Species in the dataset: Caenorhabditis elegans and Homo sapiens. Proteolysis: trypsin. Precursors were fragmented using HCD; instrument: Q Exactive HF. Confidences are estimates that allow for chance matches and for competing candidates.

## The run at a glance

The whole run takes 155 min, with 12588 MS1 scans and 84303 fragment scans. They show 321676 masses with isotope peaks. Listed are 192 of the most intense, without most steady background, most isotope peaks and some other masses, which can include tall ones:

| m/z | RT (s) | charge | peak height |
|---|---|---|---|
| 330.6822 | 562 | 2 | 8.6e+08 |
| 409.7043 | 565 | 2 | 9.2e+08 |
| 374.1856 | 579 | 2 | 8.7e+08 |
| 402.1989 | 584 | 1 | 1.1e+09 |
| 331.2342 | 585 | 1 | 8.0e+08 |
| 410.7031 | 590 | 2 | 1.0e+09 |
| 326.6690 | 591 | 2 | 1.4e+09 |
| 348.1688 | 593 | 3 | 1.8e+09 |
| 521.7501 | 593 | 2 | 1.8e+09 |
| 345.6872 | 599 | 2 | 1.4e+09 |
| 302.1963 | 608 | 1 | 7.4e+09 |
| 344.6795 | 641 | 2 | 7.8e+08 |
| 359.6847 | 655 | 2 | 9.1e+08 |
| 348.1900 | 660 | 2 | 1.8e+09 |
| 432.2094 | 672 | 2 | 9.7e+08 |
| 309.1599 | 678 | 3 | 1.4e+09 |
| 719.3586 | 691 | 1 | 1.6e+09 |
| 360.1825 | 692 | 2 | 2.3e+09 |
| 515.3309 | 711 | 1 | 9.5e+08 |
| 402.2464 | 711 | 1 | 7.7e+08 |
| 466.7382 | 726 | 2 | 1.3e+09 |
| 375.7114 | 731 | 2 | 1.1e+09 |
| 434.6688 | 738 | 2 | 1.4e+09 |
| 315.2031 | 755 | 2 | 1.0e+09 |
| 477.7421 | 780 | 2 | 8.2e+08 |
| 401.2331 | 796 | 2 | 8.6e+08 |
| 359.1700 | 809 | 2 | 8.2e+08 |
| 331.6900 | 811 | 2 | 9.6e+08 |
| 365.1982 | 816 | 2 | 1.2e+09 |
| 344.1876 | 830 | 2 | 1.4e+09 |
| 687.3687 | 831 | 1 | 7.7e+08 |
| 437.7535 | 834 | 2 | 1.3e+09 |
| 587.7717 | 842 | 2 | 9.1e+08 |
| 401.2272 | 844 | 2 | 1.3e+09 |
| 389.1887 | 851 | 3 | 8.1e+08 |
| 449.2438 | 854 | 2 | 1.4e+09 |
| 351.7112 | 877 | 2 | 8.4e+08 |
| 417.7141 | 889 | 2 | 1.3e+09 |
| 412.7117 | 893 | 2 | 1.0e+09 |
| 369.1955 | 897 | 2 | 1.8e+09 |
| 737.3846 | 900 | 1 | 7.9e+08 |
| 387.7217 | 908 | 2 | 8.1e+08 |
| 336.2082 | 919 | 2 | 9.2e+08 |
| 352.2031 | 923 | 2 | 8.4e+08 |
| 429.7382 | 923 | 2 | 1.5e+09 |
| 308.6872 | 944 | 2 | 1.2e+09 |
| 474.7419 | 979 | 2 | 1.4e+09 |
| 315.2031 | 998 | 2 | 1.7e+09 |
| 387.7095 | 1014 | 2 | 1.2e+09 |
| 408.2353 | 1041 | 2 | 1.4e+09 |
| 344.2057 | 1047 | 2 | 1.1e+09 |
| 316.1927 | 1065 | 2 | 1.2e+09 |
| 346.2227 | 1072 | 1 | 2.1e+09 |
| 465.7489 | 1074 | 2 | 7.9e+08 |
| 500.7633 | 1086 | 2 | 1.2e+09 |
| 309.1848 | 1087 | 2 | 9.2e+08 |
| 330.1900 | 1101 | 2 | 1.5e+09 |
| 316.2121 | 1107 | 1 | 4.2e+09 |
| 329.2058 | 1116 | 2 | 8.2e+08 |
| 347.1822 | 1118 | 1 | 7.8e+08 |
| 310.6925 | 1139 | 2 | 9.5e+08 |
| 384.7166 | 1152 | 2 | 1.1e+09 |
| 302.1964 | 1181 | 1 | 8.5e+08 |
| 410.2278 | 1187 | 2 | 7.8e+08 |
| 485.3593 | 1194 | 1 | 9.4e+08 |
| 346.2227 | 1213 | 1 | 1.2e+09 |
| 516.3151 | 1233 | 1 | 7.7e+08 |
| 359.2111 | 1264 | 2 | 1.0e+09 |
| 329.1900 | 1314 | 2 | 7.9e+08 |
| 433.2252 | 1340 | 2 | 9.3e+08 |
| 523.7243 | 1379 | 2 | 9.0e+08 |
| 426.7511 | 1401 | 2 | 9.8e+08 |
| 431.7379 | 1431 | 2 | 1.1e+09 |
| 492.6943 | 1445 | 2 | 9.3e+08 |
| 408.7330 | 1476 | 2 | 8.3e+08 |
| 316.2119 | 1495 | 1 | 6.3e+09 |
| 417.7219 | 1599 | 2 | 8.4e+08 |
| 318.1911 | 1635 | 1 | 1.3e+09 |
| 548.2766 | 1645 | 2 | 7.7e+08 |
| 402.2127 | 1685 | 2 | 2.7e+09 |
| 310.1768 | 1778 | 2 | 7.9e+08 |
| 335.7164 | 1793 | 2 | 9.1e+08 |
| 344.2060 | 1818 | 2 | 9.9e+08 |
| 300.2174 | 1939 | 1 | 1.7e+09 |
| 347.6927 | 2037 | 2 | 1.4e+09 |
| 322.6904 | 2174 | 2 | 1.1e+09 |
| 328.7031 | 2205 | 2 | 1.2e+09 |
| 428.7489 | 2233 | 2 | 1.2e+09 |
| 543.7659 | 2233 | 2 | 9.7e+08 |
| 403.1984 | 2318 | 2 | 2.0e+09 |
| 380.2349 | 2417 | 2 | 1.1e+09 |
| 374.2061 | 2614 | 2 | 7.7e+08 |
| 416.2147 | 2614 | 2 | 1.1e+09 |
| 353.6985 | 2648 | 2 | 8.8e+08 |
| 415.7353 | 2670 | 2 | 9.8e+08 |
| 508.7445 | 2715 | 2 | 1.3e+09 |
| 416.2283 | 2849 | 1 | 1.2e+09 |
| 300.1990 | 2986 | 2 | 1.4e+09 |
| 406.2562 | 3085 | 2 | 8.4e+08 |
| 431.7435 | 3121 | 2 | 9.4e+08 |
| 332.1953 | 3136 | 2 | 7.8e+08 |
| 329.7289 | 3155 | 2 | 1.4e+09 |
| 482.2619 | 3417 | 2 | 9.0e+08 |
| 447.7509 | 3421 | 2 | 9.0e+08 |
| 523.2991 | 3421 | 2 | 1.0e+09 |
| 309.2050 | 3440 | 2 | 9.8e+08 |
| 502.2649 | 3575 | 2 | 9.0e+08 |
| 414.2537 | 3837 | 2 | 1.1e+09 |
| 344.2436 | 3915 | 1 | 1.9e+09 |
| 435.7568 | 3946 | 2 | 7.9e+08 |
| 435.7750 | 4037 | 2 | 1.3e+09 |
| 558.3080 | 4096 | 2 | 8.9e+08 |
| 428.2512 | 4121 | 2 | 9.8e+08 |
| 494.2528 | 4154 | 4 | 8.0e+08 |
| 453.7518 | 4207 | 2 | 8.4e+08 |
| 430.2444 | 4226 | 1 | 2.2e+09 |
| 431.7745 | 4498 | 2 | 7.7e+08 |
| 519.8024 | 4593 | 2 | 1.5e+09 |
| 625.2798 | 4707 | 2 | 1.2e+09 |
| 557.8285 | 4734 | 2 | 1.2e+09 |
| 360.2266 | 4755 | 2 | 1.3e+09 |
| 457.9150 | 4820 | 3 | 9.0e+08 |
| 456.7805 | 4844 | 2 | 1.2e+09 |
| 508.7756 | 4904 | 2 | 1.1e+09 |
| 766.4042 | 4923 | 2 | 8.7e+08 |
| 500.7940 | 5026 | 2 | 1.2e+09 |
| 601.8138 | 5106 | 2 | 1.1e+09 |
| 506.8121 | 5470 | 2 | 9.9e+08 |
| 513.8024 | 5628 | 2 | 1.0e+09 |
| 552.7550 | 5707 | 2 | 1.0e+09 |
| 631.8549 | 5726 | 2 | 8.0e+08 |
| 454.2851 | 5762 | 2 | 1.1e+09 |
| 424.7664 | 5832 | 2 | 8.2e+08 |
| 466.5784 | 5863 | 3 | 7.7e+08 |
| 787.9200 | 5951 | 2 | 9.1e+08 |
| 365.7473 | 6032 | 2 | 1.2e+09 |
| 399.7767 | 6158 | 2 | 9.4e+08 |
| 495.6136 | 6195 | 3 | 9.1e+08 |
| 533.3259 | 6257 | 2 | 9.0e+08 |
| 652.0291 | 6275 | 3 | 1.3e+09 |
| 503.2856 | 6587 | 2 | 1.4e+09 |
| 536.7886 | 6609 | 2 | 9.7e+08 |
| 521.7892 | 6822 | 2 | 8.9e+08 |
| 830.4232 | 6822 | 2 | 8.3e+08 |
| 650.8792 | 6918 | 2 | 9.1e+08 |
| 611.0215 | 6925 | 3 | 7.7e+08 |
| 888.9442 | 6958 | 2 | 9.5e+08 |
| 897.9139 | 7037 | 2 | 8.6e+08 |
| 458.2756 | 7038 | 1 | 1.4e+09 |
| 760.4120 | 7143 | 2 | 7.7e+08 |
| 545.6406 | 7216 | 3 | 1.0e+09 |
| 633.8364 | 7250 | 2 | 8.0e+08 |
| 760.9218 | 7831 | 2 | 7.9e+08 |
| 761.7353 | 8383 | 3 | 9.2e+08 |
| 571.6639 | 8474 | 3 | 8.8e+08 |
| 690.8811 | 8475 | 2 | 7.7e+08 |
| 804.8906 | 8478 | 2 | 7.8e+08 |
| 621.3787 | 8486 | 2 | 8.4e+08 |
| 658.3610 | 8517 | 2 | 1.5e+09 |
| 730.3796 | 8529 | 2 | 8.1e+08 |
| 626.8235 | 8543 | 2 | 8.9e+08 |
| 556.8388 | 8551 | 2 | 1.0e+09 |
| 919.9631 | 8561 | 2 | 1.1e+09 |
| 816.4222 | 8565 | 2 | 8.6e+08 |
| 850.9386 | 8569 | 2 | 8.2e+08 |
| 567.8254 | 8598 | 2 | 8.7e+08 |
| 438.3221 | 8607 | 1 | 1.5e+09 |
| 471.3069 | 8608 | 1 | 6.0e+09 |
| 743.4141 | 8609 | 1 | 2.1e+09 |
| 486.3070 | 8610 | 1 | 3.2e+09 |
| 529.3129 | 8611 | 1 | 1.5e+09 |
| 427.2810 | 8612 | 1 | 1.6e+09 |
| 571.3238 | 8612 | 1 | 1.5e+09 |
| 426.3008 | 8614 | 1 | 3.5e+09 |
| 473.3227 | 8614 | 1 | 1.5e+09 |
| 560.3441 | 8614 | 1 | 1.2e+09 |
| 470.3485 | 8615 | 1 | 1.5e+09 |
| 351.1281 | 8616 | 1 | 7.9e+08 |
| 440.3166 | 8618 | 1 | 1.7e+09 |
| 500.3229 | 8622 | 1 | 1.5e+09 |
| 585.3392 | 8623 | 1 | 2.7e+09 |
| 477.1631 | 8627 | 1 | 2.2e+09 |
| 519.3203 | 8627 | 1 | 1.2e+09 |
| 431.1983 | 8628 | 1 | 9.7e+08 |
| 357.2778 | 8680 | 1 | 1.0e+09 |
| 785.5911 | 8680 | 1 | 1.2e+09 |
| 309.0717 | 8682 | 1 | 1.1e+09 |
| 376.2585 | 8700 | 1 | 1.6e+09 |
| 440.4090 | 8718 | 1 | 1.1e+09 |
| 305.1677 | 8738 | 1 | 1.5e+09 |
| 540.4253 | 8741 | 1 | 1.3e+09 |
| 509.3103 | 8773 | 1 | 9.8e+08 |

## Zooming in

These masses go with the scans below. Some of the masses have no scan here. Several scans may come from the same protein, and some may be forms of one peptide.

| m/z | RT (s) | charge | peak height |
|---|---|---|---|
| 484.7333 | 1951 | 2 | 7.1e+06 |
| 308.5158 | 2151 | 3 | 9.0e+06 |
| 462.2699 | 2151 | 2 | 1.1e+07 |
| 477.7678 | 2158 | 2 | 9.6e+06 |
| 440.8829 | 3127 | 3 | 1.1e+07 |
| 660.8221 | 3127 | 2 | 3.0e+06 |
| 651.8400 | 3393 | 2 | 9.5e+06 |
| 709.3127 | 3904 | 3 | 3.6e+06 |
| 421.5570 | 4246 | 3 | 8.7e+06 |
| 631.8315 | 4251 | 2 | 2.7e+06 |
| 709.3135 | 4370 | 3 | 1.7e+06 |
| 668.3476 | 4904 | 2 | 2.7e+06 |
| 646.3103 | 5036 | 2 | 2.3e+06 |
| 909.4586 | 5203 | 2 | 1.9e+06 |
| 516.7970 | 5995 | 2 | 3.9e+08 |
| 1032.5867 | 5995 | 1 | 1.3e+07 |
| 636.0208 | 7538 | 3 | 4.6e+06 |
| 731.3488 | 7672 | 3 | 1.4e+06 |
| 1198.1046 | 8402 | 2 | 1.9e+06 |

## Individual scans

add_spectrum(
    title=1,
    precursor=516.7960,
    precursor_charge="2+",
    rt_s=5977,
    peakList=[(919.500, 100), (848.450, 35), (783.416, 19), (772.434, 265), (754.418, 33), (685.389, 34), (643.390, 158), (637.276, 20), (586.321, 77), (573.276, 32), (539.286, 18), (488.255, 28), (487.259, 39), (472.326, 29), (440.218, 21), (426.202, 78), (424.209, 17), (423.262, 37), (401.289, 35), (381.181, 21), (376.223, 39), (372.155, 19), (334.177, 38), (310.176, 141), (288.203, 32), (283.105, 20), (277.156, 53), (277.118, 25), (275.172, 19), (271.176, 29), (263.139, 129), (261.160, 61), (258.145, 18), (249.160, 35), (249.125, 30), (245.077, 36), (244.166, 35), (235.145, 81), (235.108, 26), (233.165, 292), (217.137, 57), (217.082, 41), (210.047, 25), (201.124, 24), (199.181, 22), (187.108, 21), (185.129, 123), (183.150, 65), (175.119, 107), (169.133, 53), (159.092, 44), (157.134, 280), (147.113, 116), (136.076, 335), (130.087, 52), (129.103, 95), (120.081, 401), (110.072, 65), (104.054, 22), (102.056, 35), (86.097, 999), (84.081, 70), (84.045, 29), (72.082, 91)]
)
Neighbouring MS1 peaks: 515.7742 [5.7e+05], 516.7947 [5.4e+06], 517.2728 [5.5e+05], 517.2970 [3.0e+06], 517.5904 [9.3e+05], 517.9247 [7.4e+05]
Interpretation: LAYVYLYK
Confidence: 90%
Source protein: Ubiquitin carboxyl-terminal hydrolase (usp-5, P91502)
Fragment matches: 147.113 y1, 310.176 y2, 423.262 y3, 586.321 y4, 685.389 y5, 848.450 y6, 919.500 y7, 185.129 b2, 129.103 y1-H2O, 130.087 y1-NH3, 157.134 a2, 235.108 internal AY, 235.145 internal YV-CO, 249.160 internal YL-CO, 263.139 internal YV, 277.156 internal YL, 334.177 internal AYV, 376.223 internal VYL, 426.202 internal YVY, 440.218 internal YLY, 539.286 internal YVYL, 72.082 V immonium, 84.081 K-NH3 immonium, 86.097 L/I immonium, 136.076 Y immonium

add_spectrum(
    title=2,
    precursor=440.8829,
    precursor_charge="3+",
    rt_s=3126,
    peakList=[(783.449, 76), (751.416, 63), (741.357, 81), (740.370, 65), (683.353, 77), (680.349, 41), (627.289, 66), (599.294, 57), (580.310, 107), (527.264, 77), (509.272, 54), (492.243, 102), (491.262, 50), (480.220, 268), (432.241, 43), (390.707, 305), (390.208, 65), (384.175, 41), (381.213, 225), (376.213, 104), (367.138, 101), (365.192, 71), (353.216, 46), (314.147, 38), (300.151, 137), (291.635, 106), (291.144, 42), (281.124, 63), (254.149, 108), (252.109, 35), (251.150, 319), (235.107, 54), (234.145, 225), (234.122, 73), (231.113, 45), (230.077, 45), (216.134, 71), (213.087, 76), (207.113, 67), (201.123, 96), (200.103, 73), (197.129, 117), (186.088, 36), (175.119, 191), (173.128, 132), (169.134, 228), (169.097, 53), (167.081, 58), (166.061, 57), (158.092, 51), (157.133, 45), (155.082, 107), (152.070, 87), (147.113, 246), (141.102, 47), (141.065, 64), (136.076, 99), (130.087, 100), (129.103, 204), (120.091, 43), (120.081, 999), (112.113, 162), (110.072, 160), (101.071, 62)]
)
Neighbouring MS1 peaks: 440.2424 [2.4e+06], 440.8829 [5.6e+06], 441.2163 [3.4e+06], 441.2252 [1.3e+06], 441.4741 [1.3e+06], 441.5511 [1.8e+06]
Interpretation: LHNDFNAQFSK
Confidence: 99%
Source protein: Ubiquitin carboxyl-terminal hydrolase (usp-5, P91502)
Fragment matches: 147.113 y1, 234.145 y2, 381.213 y3, 509.272 y4, 580.310 y5, 251.150 b2, 365.192 b3, 480.220 b4, 627.289 b5, 314.147 b5++, 129.103 y1-H2O, 130.087 y1-NH3, 216.134 y2-H2O, 491.262 y4-H2O, 492.243 y4-NH3, 599.294 a5, 158.092 internal NA-CO, 186.088 internal NA, 200.103 internal AQ, 207.113 internal FS-CO, 230.077 internal ND, 235.107 internal FS, 252.109 internal HN, 367.138 internal HND, 101.071 Q immonium, 110.072 H immonium, 120.081 F immonium

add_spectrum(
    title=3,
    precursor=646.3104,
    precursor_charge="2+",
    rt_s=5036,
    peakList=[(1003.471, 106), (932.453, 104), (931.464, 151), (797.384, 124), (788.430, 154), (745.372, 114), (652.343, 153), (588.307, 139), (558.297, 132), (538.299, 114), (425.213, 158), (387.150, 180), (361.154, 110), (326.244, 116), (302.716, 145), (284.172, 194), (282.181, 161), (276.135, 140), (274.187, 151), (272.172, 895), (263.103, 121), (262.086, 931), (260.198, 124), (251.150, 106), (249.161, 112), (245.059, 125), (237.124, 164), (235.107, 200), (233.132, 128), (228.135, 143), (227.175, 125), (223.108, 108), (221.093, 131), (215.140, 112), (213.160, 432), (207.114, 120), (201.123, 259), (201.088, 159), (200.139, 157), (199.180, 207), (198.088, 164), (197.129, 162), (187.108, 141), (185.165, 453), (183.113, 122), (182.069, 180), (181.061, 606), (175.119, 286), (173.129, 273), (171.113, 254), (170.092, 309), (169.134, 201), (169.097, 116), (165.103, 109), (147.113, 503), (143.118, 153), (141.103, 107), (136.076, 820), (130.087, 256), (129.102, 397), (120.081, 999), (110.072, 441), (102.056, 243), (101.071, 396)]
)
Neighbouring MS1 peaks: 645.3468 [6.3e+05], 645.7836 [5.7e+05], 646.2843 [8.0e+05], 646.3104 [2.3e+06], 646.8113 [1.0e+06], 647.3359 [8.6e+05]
Interpretation: NM(+15.99)VSVTHLNNF
Confidence: 90%
Source protein: Epithelial membrane protein 2 (C10A4.9, H8W3X0)
Fragment matches: 745.372 y6, 931.464 y8, 262.086 b2, 361.154 b3, 263.103 y2-NH3, 198.088 b2-CH4SO, 245.059 b2-NH3, 110.072 H immonium, 120.081 F immonium

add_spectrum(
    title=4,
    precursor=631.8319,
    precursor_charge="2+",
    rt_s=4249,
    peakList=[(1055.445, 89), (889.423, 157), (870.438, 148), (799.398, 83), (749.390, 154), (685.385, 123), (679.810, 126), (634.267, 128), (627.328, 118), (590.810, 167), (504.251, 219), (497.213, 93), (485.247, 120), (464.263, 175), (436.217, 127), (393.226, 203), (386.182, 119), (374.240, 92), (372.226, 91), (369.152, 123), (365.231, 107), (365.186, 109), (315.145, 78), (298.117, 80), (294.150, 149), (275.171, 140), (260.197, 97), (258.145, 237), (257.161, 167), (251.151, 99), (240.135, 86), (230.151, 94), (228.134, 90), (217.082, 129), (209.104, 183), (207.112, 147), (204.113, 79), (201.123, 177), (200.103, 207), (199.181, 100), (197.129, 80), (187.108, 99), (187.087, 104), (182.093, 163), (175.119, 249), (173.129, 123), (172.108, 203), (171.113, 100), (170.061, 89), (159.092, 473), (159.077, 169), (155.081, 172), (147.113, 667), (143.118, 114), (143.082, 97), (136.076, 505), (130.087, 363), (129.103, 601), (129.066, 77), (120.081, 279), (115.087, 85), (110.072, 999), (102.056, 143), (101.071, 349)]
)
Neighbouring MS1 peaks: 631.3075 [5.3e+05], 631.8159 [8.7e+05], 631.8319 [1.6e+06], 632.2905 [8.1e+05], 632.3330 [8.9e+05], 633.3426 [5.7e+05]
Interpretation: AAIHAYFDVQK
Confidence: 99%
Source protein: Ubiquitin carboxyl-terminal hydrolase (usp-5, P91502)
Fragment matches: 147.113 y1, 275.171 y2, 374.240 y3, 799.398 y6, 870.438 y7, 504.251 y8++, 143.082 b2, 393.226 b4, 464.263 b5, 627.328 b6, 889.423 b8, 129.103 y1-H2O, 130.087 y1-NH3, 257.161 y2-H2O, 258.145 y2-NH3, 115.087 a2, 365.231 a4, 209.104 internal HA, 228.134 internal VQ, 251.151 internal IH, 101.071 Q immonium, 110.072 H immonium, 120.081 F immonium, 136.076 Y immonium

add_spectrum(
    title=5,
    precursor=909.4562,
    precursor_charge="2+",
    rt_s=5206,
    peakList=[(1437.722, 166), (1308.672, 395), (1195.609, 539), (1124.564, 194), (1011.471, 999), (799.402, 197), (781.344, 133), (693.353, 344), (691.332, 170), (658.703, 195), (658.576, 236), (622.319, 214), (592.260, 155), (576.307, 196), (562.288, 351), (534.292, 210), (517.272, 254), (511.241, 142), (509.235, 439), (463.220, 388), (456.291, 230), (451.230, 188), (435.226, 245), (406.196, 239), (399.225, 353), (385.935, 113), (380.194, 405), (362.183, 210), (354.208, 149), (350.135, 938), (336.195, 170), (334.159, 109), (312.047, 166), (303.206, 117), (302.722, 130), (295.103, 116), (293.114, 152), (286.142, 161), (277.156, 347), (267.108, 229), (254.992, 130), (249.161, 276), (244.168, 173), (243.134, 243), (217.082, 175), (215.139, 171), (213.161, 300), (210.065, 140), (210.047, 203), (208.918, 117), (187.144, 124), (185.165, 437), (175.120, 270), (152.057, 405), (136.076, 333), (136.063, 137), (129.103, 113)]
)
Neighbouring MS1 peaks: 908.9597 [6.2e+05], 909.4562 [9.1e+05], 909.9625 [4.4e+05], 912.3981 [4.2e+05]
Interpretation: LEHEIALPDEEPTAPR isolated at M+1
Confidence: 90%
Source protein: Ubiquitin carboxyl-terminal hydrolase (usp-5, P91502)
Fragment matches: 175.120 y1, 799.402 y7, 1011.471 y9, 1124.564 y10, 1195.609 y11, 1308.672 y12, 1437.722 y13, 243.134 b2, 380.194 b3, 509.235 b4, 622.319 b5, 693.353 b6, 362.183 b3-H2O, 215.139 a2, 451.230 internal HEIA

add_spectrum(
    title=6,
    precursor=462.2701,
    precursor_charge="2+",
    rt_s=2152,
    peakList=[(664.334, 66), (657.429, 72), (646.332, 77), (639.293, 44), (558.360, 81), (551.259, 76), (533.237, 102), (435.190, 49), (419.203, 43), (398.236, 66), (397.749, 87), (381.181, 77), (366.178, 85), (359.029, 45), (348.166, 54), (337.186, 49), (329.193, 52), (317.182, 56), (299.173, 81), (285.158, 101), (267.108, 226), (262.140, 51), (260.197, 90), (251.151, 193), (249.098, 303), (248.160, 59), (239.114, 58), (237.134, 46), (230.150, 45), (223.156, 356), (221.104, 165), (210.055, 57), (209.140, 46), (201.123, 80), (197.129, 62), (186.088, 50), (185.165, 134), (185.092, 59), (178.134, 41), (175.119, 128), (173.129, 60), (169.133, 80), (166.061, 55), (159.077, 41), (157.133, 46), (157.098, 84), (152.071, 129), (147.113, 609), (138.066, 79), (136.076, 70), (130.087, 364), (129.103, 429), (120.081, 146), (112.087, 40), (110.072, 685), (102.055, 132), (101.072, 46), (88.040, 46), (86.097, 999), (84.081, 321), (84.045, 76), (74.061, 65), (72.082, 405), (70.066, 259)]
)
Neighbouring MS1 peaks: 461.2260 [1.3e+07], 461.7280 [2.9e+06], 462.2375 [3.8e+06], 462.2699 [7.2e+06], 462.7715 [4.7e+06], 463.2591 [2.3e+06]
Interpretation: EHVANLIK
Confidence: 85%
Next best: none of these, 15%
Source protein: cysteine desulfurase (nfs-1, O61741)
Fragment matches: 147.113 y1, 260.197 y2, 558.360 y5, 657.429 y6, 397.749 y7++, 267.108 b2, 366.178 b3, 551.259 b5, 664.334 b6, 129.103 y1-H2O, 130.087 y1-NH3, 249.098 b2-H2O, 348.166 b3-H2O, 419.203 b4-H2O, 646.332 b6-H2O, 102.055 a1, 239.114 a2, 186.088 internal AN, 209.140 internal HV-CO, 237.134 internal HV, 285.158 internal VAN, 299.173 internal ANL, 72.082 V immonium, 84.045 E-H2O immonium, 84.081 K-NH3 immonium, 86.097 L/I immonium, 110.072 H immonium

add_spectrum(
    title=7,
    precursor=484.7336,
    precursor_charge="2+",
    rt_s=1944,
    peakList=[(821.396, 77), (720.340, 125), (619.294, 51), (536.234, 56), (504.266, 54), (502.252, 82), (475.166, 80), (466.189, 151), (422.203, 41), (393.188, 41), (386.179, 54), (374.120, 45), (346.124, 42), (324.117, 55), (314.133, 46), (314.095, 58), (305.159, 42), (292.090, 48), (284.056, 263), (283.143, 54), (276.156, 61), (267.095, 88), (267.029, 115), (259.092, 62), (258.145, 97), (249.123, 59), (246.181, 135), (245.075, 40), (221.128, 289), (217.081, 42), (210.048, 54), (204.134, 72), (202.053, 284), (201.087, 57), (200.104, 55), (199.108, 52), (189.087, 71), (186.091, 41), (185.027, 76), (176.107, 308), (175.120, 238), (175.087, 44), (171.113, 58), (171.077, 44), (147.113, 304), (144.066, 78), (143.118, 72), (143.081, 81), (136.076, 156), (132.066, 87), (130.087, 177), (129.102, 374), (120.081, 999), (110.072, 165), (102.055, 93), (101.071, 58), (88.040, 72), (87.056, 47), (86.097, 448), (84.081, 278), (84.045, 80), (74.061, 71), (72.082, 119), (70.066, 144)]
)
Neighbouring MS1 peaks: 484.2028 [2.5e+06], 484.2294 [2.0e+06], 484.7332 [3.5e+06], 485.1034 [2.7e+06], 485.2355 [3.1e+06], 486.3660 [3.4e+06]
Interpretation: FTTDEEVK
Confidence: 99%
Source protein: cysteine desulfurase (nfs-1, O61741)
Fragment matches: 147.113 y1, 246.181 y2, 504.266 y4, 619.294 y5, 720.340 y6, 821.396 y7, 249.123 b2, 129.102 y1-H2O, 130.087 y1-NH3, 221.128 a2, 346.124 internal TDE, 374.120 internal DEE, 475.166 internal TDEE, 72.082 V immonium, 74.061 T immonium, 84.045 E-H2O immonium, 84.081 K-NH3 immonium, 88.040 D immonium, 102.055 E immonium, 120.081 F immonium

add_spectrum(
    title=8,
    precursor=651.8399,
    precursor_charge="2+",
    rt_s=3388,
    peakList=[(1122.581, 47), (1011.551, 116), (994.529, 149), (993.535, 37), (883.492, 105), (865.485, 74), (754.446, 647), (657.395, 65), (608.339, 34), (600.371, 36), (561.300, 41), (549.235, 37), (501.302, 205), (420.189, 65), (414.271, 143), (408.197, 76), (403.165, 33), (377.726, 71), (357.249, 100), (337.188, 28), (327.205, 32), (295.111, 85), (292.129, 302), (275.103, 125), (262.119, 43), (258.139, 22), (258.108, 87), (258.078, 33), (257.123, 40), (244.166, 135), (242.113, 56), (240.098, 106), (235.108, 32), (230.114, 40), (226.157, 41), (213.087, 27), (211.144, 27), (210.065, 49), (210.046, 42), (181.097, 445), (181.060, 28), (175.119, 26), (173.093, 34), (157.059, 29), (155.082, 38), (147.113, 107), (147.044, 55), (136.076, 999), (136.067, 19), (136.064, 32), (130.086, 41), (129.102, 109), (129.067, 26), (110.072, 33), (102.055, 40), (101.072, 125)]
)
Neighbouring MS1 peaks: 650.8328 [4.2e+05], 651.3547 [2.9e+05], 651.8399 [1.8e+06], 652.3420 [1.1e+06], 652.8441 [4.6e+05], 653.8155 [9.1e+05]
Interpretation: no peptide assigned

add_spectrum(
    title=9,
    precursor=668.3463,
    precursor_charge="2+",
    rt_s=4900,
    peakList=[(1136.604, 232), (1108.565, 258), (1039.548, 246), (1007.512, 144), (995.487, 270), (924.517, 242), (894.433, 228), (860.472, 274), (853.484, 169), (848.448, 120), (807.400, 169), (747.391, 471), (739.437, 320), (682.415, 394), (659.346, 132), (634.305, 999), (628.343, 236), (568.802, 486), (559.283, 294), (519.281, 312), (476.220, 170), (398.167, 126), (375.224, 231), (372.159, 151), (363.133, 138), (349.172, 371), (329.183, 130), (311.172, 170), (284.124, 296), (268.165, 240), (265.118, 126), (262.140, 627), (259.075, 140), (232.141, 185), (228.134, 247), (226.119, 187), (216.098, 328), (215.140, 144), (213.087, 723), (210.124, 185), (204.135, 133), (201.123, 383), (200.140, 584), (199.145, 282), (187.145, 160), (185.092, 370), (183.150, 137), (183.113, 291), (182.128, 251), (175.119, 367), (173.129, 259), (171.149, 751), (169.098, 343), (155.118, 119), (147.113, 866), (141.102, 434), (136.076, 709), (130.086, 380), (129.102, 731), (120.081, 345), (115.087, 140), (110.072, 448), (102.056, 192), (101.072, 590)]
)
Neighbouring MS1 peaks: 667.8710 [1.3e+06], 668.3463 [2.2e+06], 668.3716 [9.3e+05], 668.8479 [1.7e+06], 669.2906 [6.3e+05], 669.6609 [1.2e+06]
Interpretation: LSQM(+15.99)LIN(+0.98)GISDK
Confidence: 99%
Source protein: cysteine desulfurase (nfs-1, O61741)
Fragment matches: 147.113 y1, 262.140 y2, 349.172 y3, 519.281 y5, 634.305 y6, 747.391 y7, 860.472 y8, 1007.512 y9, 201.123 b2, 329.183 b3, 476.220 b4, 129.102 y1-H2O, 130.086 y1-NH3, 559.283 y10-H2O++, 183.113 b2-H2O, 311.172 b3-H2O, 173.129 a2, 659.346 parent-H2O++, 363.133 internal SQM(+15.99), 101.072 Q immonium

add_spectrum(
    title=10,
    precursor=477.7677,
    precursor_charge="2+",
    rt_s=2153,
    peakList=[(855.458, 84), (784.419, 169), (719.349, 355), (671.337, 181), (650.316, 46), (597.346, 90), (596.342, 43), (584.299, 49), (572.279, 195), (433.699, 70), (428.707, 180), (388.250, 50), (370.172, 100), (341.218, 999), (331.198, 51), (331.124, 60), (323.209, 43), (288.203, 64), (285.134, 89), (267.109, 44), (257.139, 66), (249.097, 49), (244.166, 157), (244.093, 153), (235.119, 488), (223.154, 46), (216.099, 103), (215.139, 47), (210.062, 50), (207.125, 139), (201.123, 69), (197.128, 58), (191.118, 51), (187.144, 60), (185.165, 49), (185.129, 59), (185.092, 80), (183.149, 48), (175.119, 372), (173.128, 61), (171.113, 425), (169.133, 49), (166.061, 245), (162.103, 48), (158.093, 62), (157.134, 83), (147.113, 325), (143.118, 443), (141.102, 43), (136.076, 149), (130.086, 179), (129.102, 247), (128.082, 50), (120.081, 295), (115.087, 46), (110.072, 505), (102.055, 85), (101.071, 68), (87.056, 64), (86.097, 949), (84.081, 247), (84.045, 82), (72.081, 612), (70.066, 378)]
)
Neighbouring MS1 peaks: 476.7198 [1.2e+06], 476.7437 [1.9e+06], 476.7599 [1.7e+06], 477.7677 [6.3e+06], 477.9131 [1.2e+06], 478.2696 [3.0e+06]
Interpretation: VALSQDPPK
Confidence: 99%
Source protein: Ubiquitin carboxyl-terminal hydrolase (usp-5, P91502)
Fragment matches: 147.113 y1, 244.166 y2, 341.218 y3, 584.299 y5, 671.337 y6, 784.419 y7, 855.458 y8, 171.113 b2, 129.102 y1-H2O, 130.086 y1-NH3, 323.209 y3-H2O, 143.118 a2, 157.134 internal AL-CO, 173.128 internal LS-CO, 185.129 internal AL, 201.123 internal LS, 216.099 internal SQ, 244.093 internal QD, 331.124 internal SQD, 70.066 P immonium, 72.081 V immonium, 84.045 Q-NH3 immonium, 84.081 K-NH3 immonium, 86.097 L/I immonium, 101.071 Q immonium

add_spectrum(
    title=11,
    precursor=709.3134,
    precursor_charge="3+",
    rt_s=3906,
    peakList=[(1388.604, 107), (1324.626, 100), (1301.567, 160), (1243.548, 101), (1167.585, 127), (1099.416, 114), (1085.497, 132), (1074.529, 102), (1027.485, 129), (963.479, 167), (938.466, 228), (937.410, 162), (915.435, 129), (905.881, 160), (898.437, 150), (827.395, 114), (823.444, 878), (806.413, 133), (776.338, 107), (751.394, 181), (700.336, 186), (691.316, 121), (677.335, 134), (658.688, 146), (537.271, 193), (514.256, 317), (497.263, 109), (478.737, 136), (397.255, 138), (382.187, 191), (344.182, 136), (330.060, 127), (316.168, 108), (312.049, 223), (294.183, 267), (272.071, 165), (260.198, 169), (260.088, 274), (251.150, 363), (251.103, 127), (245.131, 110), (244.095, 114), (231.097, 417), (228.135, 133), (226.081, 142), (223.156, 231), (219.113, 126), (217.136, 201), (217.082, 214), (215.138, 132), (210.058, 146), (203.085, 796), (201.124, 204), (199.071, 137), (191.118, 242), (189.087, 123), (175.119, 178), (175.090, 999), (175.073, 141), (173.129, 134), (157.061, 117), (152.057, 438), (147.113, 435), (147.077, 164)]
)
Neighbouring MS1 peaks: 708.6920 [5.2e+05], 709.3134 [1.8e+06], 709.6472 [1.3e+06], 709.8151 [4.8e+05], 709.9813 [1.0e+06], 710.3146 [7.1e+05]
Interpretation: AMLSGDYSSEM(+15.99)DPTNNHIK
Confidence: 99%
Source protein: Ubiquitin carboxyl-terminal hydrolase (usp-5, P91502)
Fragment matches: 147.113 y1, 260.198 y2, 397.255 y3, 823.444 y7, 938.466 y8, 1085.497 y9, 1301.567 y11, 1388.604 y12, 776.338 y13++, 905.881 y16++, 203.085 b2, 316.168 b3, 806.413 y7-NH3, 175.090 a2, 260.088 internal SGD, 677.335 internal PTNNHI

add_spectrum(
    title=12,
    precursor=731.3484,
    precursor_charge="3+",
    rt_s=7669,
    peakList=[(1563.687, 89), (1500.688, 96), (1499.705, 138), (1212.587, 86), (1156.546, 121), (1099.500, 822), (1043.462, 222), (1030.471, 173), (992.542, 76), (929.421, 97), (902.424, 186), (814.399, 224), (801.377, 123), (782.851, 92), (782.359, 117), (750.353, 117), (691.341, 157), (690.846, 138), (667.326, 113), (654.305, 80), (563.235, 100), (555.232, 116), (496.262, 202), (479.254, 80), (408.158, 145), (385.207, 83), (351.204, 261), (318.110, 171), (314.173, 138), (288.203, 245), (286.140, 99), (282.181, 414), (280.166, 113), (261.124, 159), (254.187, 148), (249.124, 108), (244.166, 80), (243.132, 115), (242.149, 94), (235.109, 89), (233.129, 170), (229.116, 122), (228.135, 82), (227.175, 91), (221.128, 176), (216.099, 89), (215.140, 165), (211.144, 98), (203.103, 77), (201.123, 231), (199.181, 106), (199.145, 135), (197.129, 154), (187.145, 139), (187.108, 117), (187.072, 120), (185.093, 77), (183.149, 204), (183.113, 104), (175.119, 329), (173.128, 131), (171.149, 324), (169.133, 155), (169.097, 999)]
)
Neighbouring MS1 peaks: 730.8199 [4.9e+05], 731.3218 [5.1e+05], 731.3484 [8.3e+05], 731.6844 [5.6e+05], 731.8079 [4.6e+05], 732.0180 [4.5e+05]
Interpretation: VVDAMLPYM(+15.99)INDFGNPHSR
Confidence: 98%
Source protein: cysteine desulfurase (nfs-1, O61741)
Fragment matches: 175.119 y1, 496.262 y4, 667.326 y6, 814.399 y7, 929.421 y8, 1043.462 y9, 1156.546 y10, 1563.687 y13, 782.359 y13++, 199.145 b2, 314.173 b3, 385.207 b4, 1499.705 y13-CH4SO, 750.353 y13-CH4SO++, 171.149 a2, 286.140 internal VDA, 318.110 internal DAM, 408.158 internal PYM(+15.99)

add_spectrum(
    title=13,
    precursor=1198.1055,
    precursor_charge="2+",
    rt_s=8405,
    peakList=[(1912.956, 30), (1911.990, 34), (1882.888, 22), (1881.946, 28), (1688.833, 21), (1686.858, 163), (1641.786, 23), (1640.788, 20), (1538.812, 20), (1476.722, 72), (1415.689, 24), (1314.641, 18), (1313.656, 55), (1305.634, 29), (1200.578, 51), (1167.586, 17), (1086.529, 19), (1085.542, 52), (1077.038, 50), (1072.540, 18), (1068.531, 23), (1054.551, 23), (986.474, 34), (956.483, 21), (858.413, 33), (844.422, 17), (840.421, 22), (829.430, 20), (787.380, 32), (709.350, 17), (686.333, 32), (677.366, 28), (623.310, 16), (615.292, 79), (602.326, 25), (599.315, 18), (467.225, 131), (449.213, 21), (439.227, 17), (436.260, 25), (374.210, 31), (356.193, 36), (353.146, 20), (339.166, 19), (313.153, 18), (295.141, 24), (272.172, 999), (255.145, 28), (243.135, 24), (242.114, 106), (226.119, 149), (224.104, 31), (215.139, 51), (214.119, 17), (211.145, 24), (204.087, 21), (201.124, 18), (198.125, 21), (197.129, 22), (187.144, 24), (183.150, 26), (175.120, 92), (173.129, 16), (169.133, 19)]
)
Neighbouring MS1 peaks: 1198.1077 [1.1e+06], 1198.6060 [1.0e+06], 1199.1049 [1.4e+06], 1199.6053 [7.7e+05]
Interpretation: IEPGSPQPIYLDVQATAPMDPR
Confidence: 99%
Source protein: cysteine desulfurase (nfs-1, O61741)
Fragment matches: 175.120 y1, 272.172 y2, 615.292 y5, 686.333 y6, 787.380 y7, 858.413 y8, 986.474 y9, 1085.542 y10, 1200.578 y11, 1313.656 y12, 1476.722 y13, 1686.858 y15, 1911.990 y17, 956.483 y17++, 1077.038 y20++, 243.135 b2, 709.350 b7, 255.145 y2-NH3, 215.139 a2, 183.150 internal PI-CO, 198.125 internal PQ-CO, 211.145 internal PI, 224.104 internal PGS-H2O, 226.119 internal PQ, 242.114 internal PGS, 295.141 internal SPQ-H2O, 313.153 internal SPQ, 339.166 internal PGSP, 374.210 internal PIY, 436.260 internal PQPI, 467.225 internal PGSPQ

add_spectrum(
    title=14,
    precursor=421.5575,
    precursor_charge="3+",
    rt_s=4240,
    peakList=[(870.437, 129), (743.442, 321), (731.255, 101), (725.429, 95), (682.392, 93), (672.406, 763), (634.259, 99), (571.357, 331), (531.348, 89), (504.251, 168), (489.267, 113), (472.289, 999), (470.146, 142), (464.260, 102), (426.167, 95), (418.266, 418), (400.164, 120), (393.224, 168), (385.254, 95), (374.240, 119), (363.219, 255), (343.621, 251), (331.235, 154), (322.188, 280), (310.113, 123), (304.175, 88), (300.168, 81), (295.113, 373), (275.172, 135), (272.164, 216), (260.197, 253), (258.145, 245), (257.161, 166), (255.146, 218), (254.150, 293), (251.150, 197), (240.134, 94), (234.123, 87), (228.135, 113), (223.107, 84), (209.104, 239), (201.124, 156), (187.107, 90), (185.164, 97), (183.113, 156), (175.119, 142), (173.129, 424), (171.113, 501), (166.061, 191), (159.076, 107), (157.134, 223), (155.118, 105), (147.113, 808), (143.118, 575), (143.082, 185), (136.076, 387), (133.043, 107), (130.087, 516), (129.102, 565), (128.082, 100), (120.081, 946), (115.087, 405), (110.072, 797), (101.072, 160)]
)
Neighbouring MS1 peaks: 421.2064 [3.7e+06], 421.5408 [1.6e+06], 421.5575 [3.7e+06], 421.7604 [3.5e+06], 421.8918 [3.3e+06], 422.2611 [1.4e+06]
Same neutral mass as scan 4, in a different charge state and at about the same time. Shared peaks include that scan's b2, b4, b5, y1, y2, y3, y7 and y8++.
Interpretation: AAIHAYFDVQK
Confidence: 99%
Source protein: Ubiquitin carboxyl-terminal hydrolase (usp-5, P91502)
Fragment matches: 147.113 y1, 275.172 y2, 374.240 y3, 489.267 y4, 870.437 y7, 504.251 y8++, 143.082 b2, 393.224 b4, 464.260 b5, 129.102 y1-H2O, 130.087 y1-NH3, 257.161 y2-H2O, 258.145 y2-NH3, 115.087 a2, 322.188 internal AIH, 426.167 internal YFD, 101.072 Q immonium, 110.072 H immonium, 120.081 F immonium, 136.076 Y immonium
Likely also present: VATVSLPR (2+, m/z 421.76): 171.113 b2, 175.119 y1, 385.254 y3, 472.289 y4, 571.357 y5, 672.406 y6, 743.442 y7

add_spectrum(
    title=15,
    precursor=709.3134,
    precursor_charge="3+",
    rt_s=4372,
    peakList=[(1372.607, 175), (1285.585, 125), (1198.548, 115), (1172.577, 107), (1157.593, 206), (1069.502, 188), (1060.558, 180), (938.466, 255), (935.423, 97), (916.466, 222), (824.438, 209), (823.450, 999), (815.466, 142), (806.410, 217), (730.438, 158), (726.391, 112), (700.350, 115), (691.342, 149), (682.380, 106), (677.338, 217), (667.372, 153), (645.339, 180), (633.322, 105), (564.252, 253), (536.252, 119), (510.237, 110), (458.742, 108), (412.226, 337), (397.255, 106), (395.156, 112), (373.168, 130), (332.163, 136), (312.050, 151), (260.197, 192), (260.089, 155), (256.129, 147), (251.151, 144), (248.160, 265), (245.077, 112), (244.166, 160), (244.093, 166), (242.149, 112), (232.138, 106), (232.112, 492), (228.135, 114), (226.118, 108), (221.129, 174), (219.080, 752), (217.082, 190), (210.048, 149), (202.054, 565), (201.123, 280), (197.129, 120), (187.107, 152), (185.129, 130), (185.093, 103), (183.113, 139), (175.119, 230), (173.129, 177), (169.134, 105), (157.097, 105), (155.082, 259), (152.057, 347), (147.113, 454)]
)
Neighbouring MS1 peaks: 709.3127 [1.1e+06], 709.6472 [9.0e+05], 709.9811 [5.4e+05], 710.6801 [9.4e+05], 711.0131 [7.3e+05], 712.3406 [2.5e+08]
Same precursor as scan 11, but 8 min later. A modification may sit on another residue here, which would move the fragments between the two sites. The peaks in common include that scan's y1, y2, y3, y7 and y8.
Interpretation: AM(+15.99)LSGDYSSEMDPTNNHIK
Confidence: 99%
Source protein: Ubiquitin carboxyl-terminal hydrolase (usp-5, P91502)
Fragment matches: 147.113 y1, 260.197 y2, 397.255 y3, 726.391 y6, 823.450 y7, 412.226 y7++, 938.466 y8, 1069.502 y9, 1198.548 y10, 1285.585 y11, 1372.607 y12, 219.080 b2, 332.163 b3, 806.410 y7-NH3, 155.082 b2-CH4SO, 260.089 internal SGD, 373.168 internal LSGD, 564.252 internal PTNNH, 677.338 internal PTNNHI

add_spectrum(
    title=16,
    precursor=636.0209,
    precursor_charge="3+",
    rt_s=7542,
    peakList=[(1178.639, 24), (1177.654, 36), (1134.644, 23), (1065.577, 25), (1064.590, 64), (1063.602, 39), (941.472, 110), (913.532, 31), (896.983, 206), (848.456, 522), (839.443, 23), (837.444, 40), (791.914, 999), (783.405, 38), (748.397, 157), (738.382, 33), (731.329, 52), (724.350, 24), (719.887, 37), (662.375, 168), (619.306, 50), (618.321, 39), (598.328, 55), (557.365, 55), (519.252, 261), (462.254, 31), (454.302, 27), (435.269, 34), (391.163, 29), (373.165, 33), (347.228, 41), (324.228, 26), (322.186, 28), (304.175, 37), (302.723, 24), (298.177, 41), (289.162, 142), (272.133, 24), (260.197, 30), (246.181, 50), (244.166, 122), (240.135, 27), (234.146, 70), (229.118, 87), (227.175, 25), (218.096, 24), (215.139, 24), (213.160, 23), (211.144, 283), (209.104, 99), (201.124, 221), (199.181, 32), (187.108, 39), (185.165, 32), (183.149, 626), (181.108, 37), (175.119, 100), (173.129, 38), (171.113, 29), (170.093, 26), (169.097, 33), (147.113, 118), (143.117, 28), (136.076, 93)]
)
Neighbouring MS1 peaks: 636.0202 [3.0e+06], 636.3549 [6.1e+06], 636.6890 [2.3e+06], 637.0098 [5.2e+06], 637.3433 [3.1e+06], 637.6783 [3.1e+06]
Interpretation: LPISGDLLRPIPDTENR
Confidence: 99%
Source protein: Ubiquitin carboxyl-terminal hydrolase (usp-5, P91502)
Fragment matches: 175.119 y1, 289.162 y2, 519.252 y4, 731.329 y6, 941.472 y8, 662.375 y11++, 719.887 y12++, 748.397 y13++, 791.914 y14++, 848.456 y15++, 896.983 y16++, 211.144 b2, 324.228 b3, 272.133 y2-NH3, 783.405 y14-NH3++, 839.443 y15-H2O++, 183.149 a2, 173.129 internal IS-CO, 199.181 internal LL-CO, 201.124 internal IS, 227.175 internal LL, 229.118 internal DL, 298.177 internal PIS

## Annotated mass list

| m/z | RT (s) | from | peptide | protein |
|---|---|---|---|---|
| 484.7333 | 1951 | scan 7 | FTTDEEVK | nfs-1 |
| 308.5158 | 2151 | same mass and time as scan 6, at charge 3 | EHVANLIK | nfs-1 |
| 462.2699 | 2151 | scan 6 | EHVANLIK | nfs-1 |
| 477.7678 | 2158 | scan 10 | VALSQDPPK | usp-5 |
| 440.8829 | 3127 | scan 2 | LHNDFNAQFSK | usp-5 |
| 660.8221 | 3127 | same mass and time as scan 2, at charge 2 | LHNDFNAQFSK | usp-5 |
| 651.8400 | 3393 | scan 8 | unknown | - |
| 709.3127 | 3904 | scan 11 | AMLSGDYSSEM(+15.99)DPTNNHIK | usp-5 |
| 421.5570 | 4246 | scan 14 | AAIHAYFDVQK | usp-5 |
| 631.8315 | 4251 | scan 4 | AAIHAYFDVQK | usp-5 |
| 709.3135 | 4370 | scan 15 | AM(+15.99)LSGDYSSEMDPTNNHIK | usp-5 |
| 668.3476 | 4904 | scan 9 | LSQM(+15.99)LIN(+0.98)GISDK | nfs-1 |
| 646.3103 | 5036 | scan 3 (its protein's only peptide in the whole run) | NM(+15.99)VSVTHLNNF | C10A4.9 (rests on one peptide) |
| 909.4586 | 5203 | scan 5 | LEHEIALPDEEPTAPR isolated at M+1 | usp-5 |
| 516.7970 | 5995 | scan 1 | LAYVYLYK | usp-5 |
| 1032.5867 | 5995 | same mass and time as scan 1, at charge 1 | LAYVYLYK | usp-5 |
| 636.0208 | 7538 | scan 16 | LPISGDLLRPIPDTENR | usp-5 |
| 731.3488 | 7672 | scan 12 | VVDAMLPYM(+15.99)INDFGNPHSR | nfs-1 |
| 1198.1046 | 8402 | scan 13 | IEPGSPQPIYLDVQATAPMDPR | nfs-1 |

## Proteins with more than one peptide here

- Scans 1, 2, 4, 5, 10, 11, 14, 15 and 16: 7 peptides of Ubiquitin carboxyl-terminal hydrolase (usp-5, P91502). These scans cover residues 363-373, 377-395, 472-488, 495-505, 572-587, 769-777 and 779-786 of its 789 residues.
- Scans 6, 7, 9, 12 and 13: 5 peptides of cysteine desulfurase (nfs-1, O61741). These scans cover residues 5-45, 62-69, 280-291 and 368-375 of its 412 residues.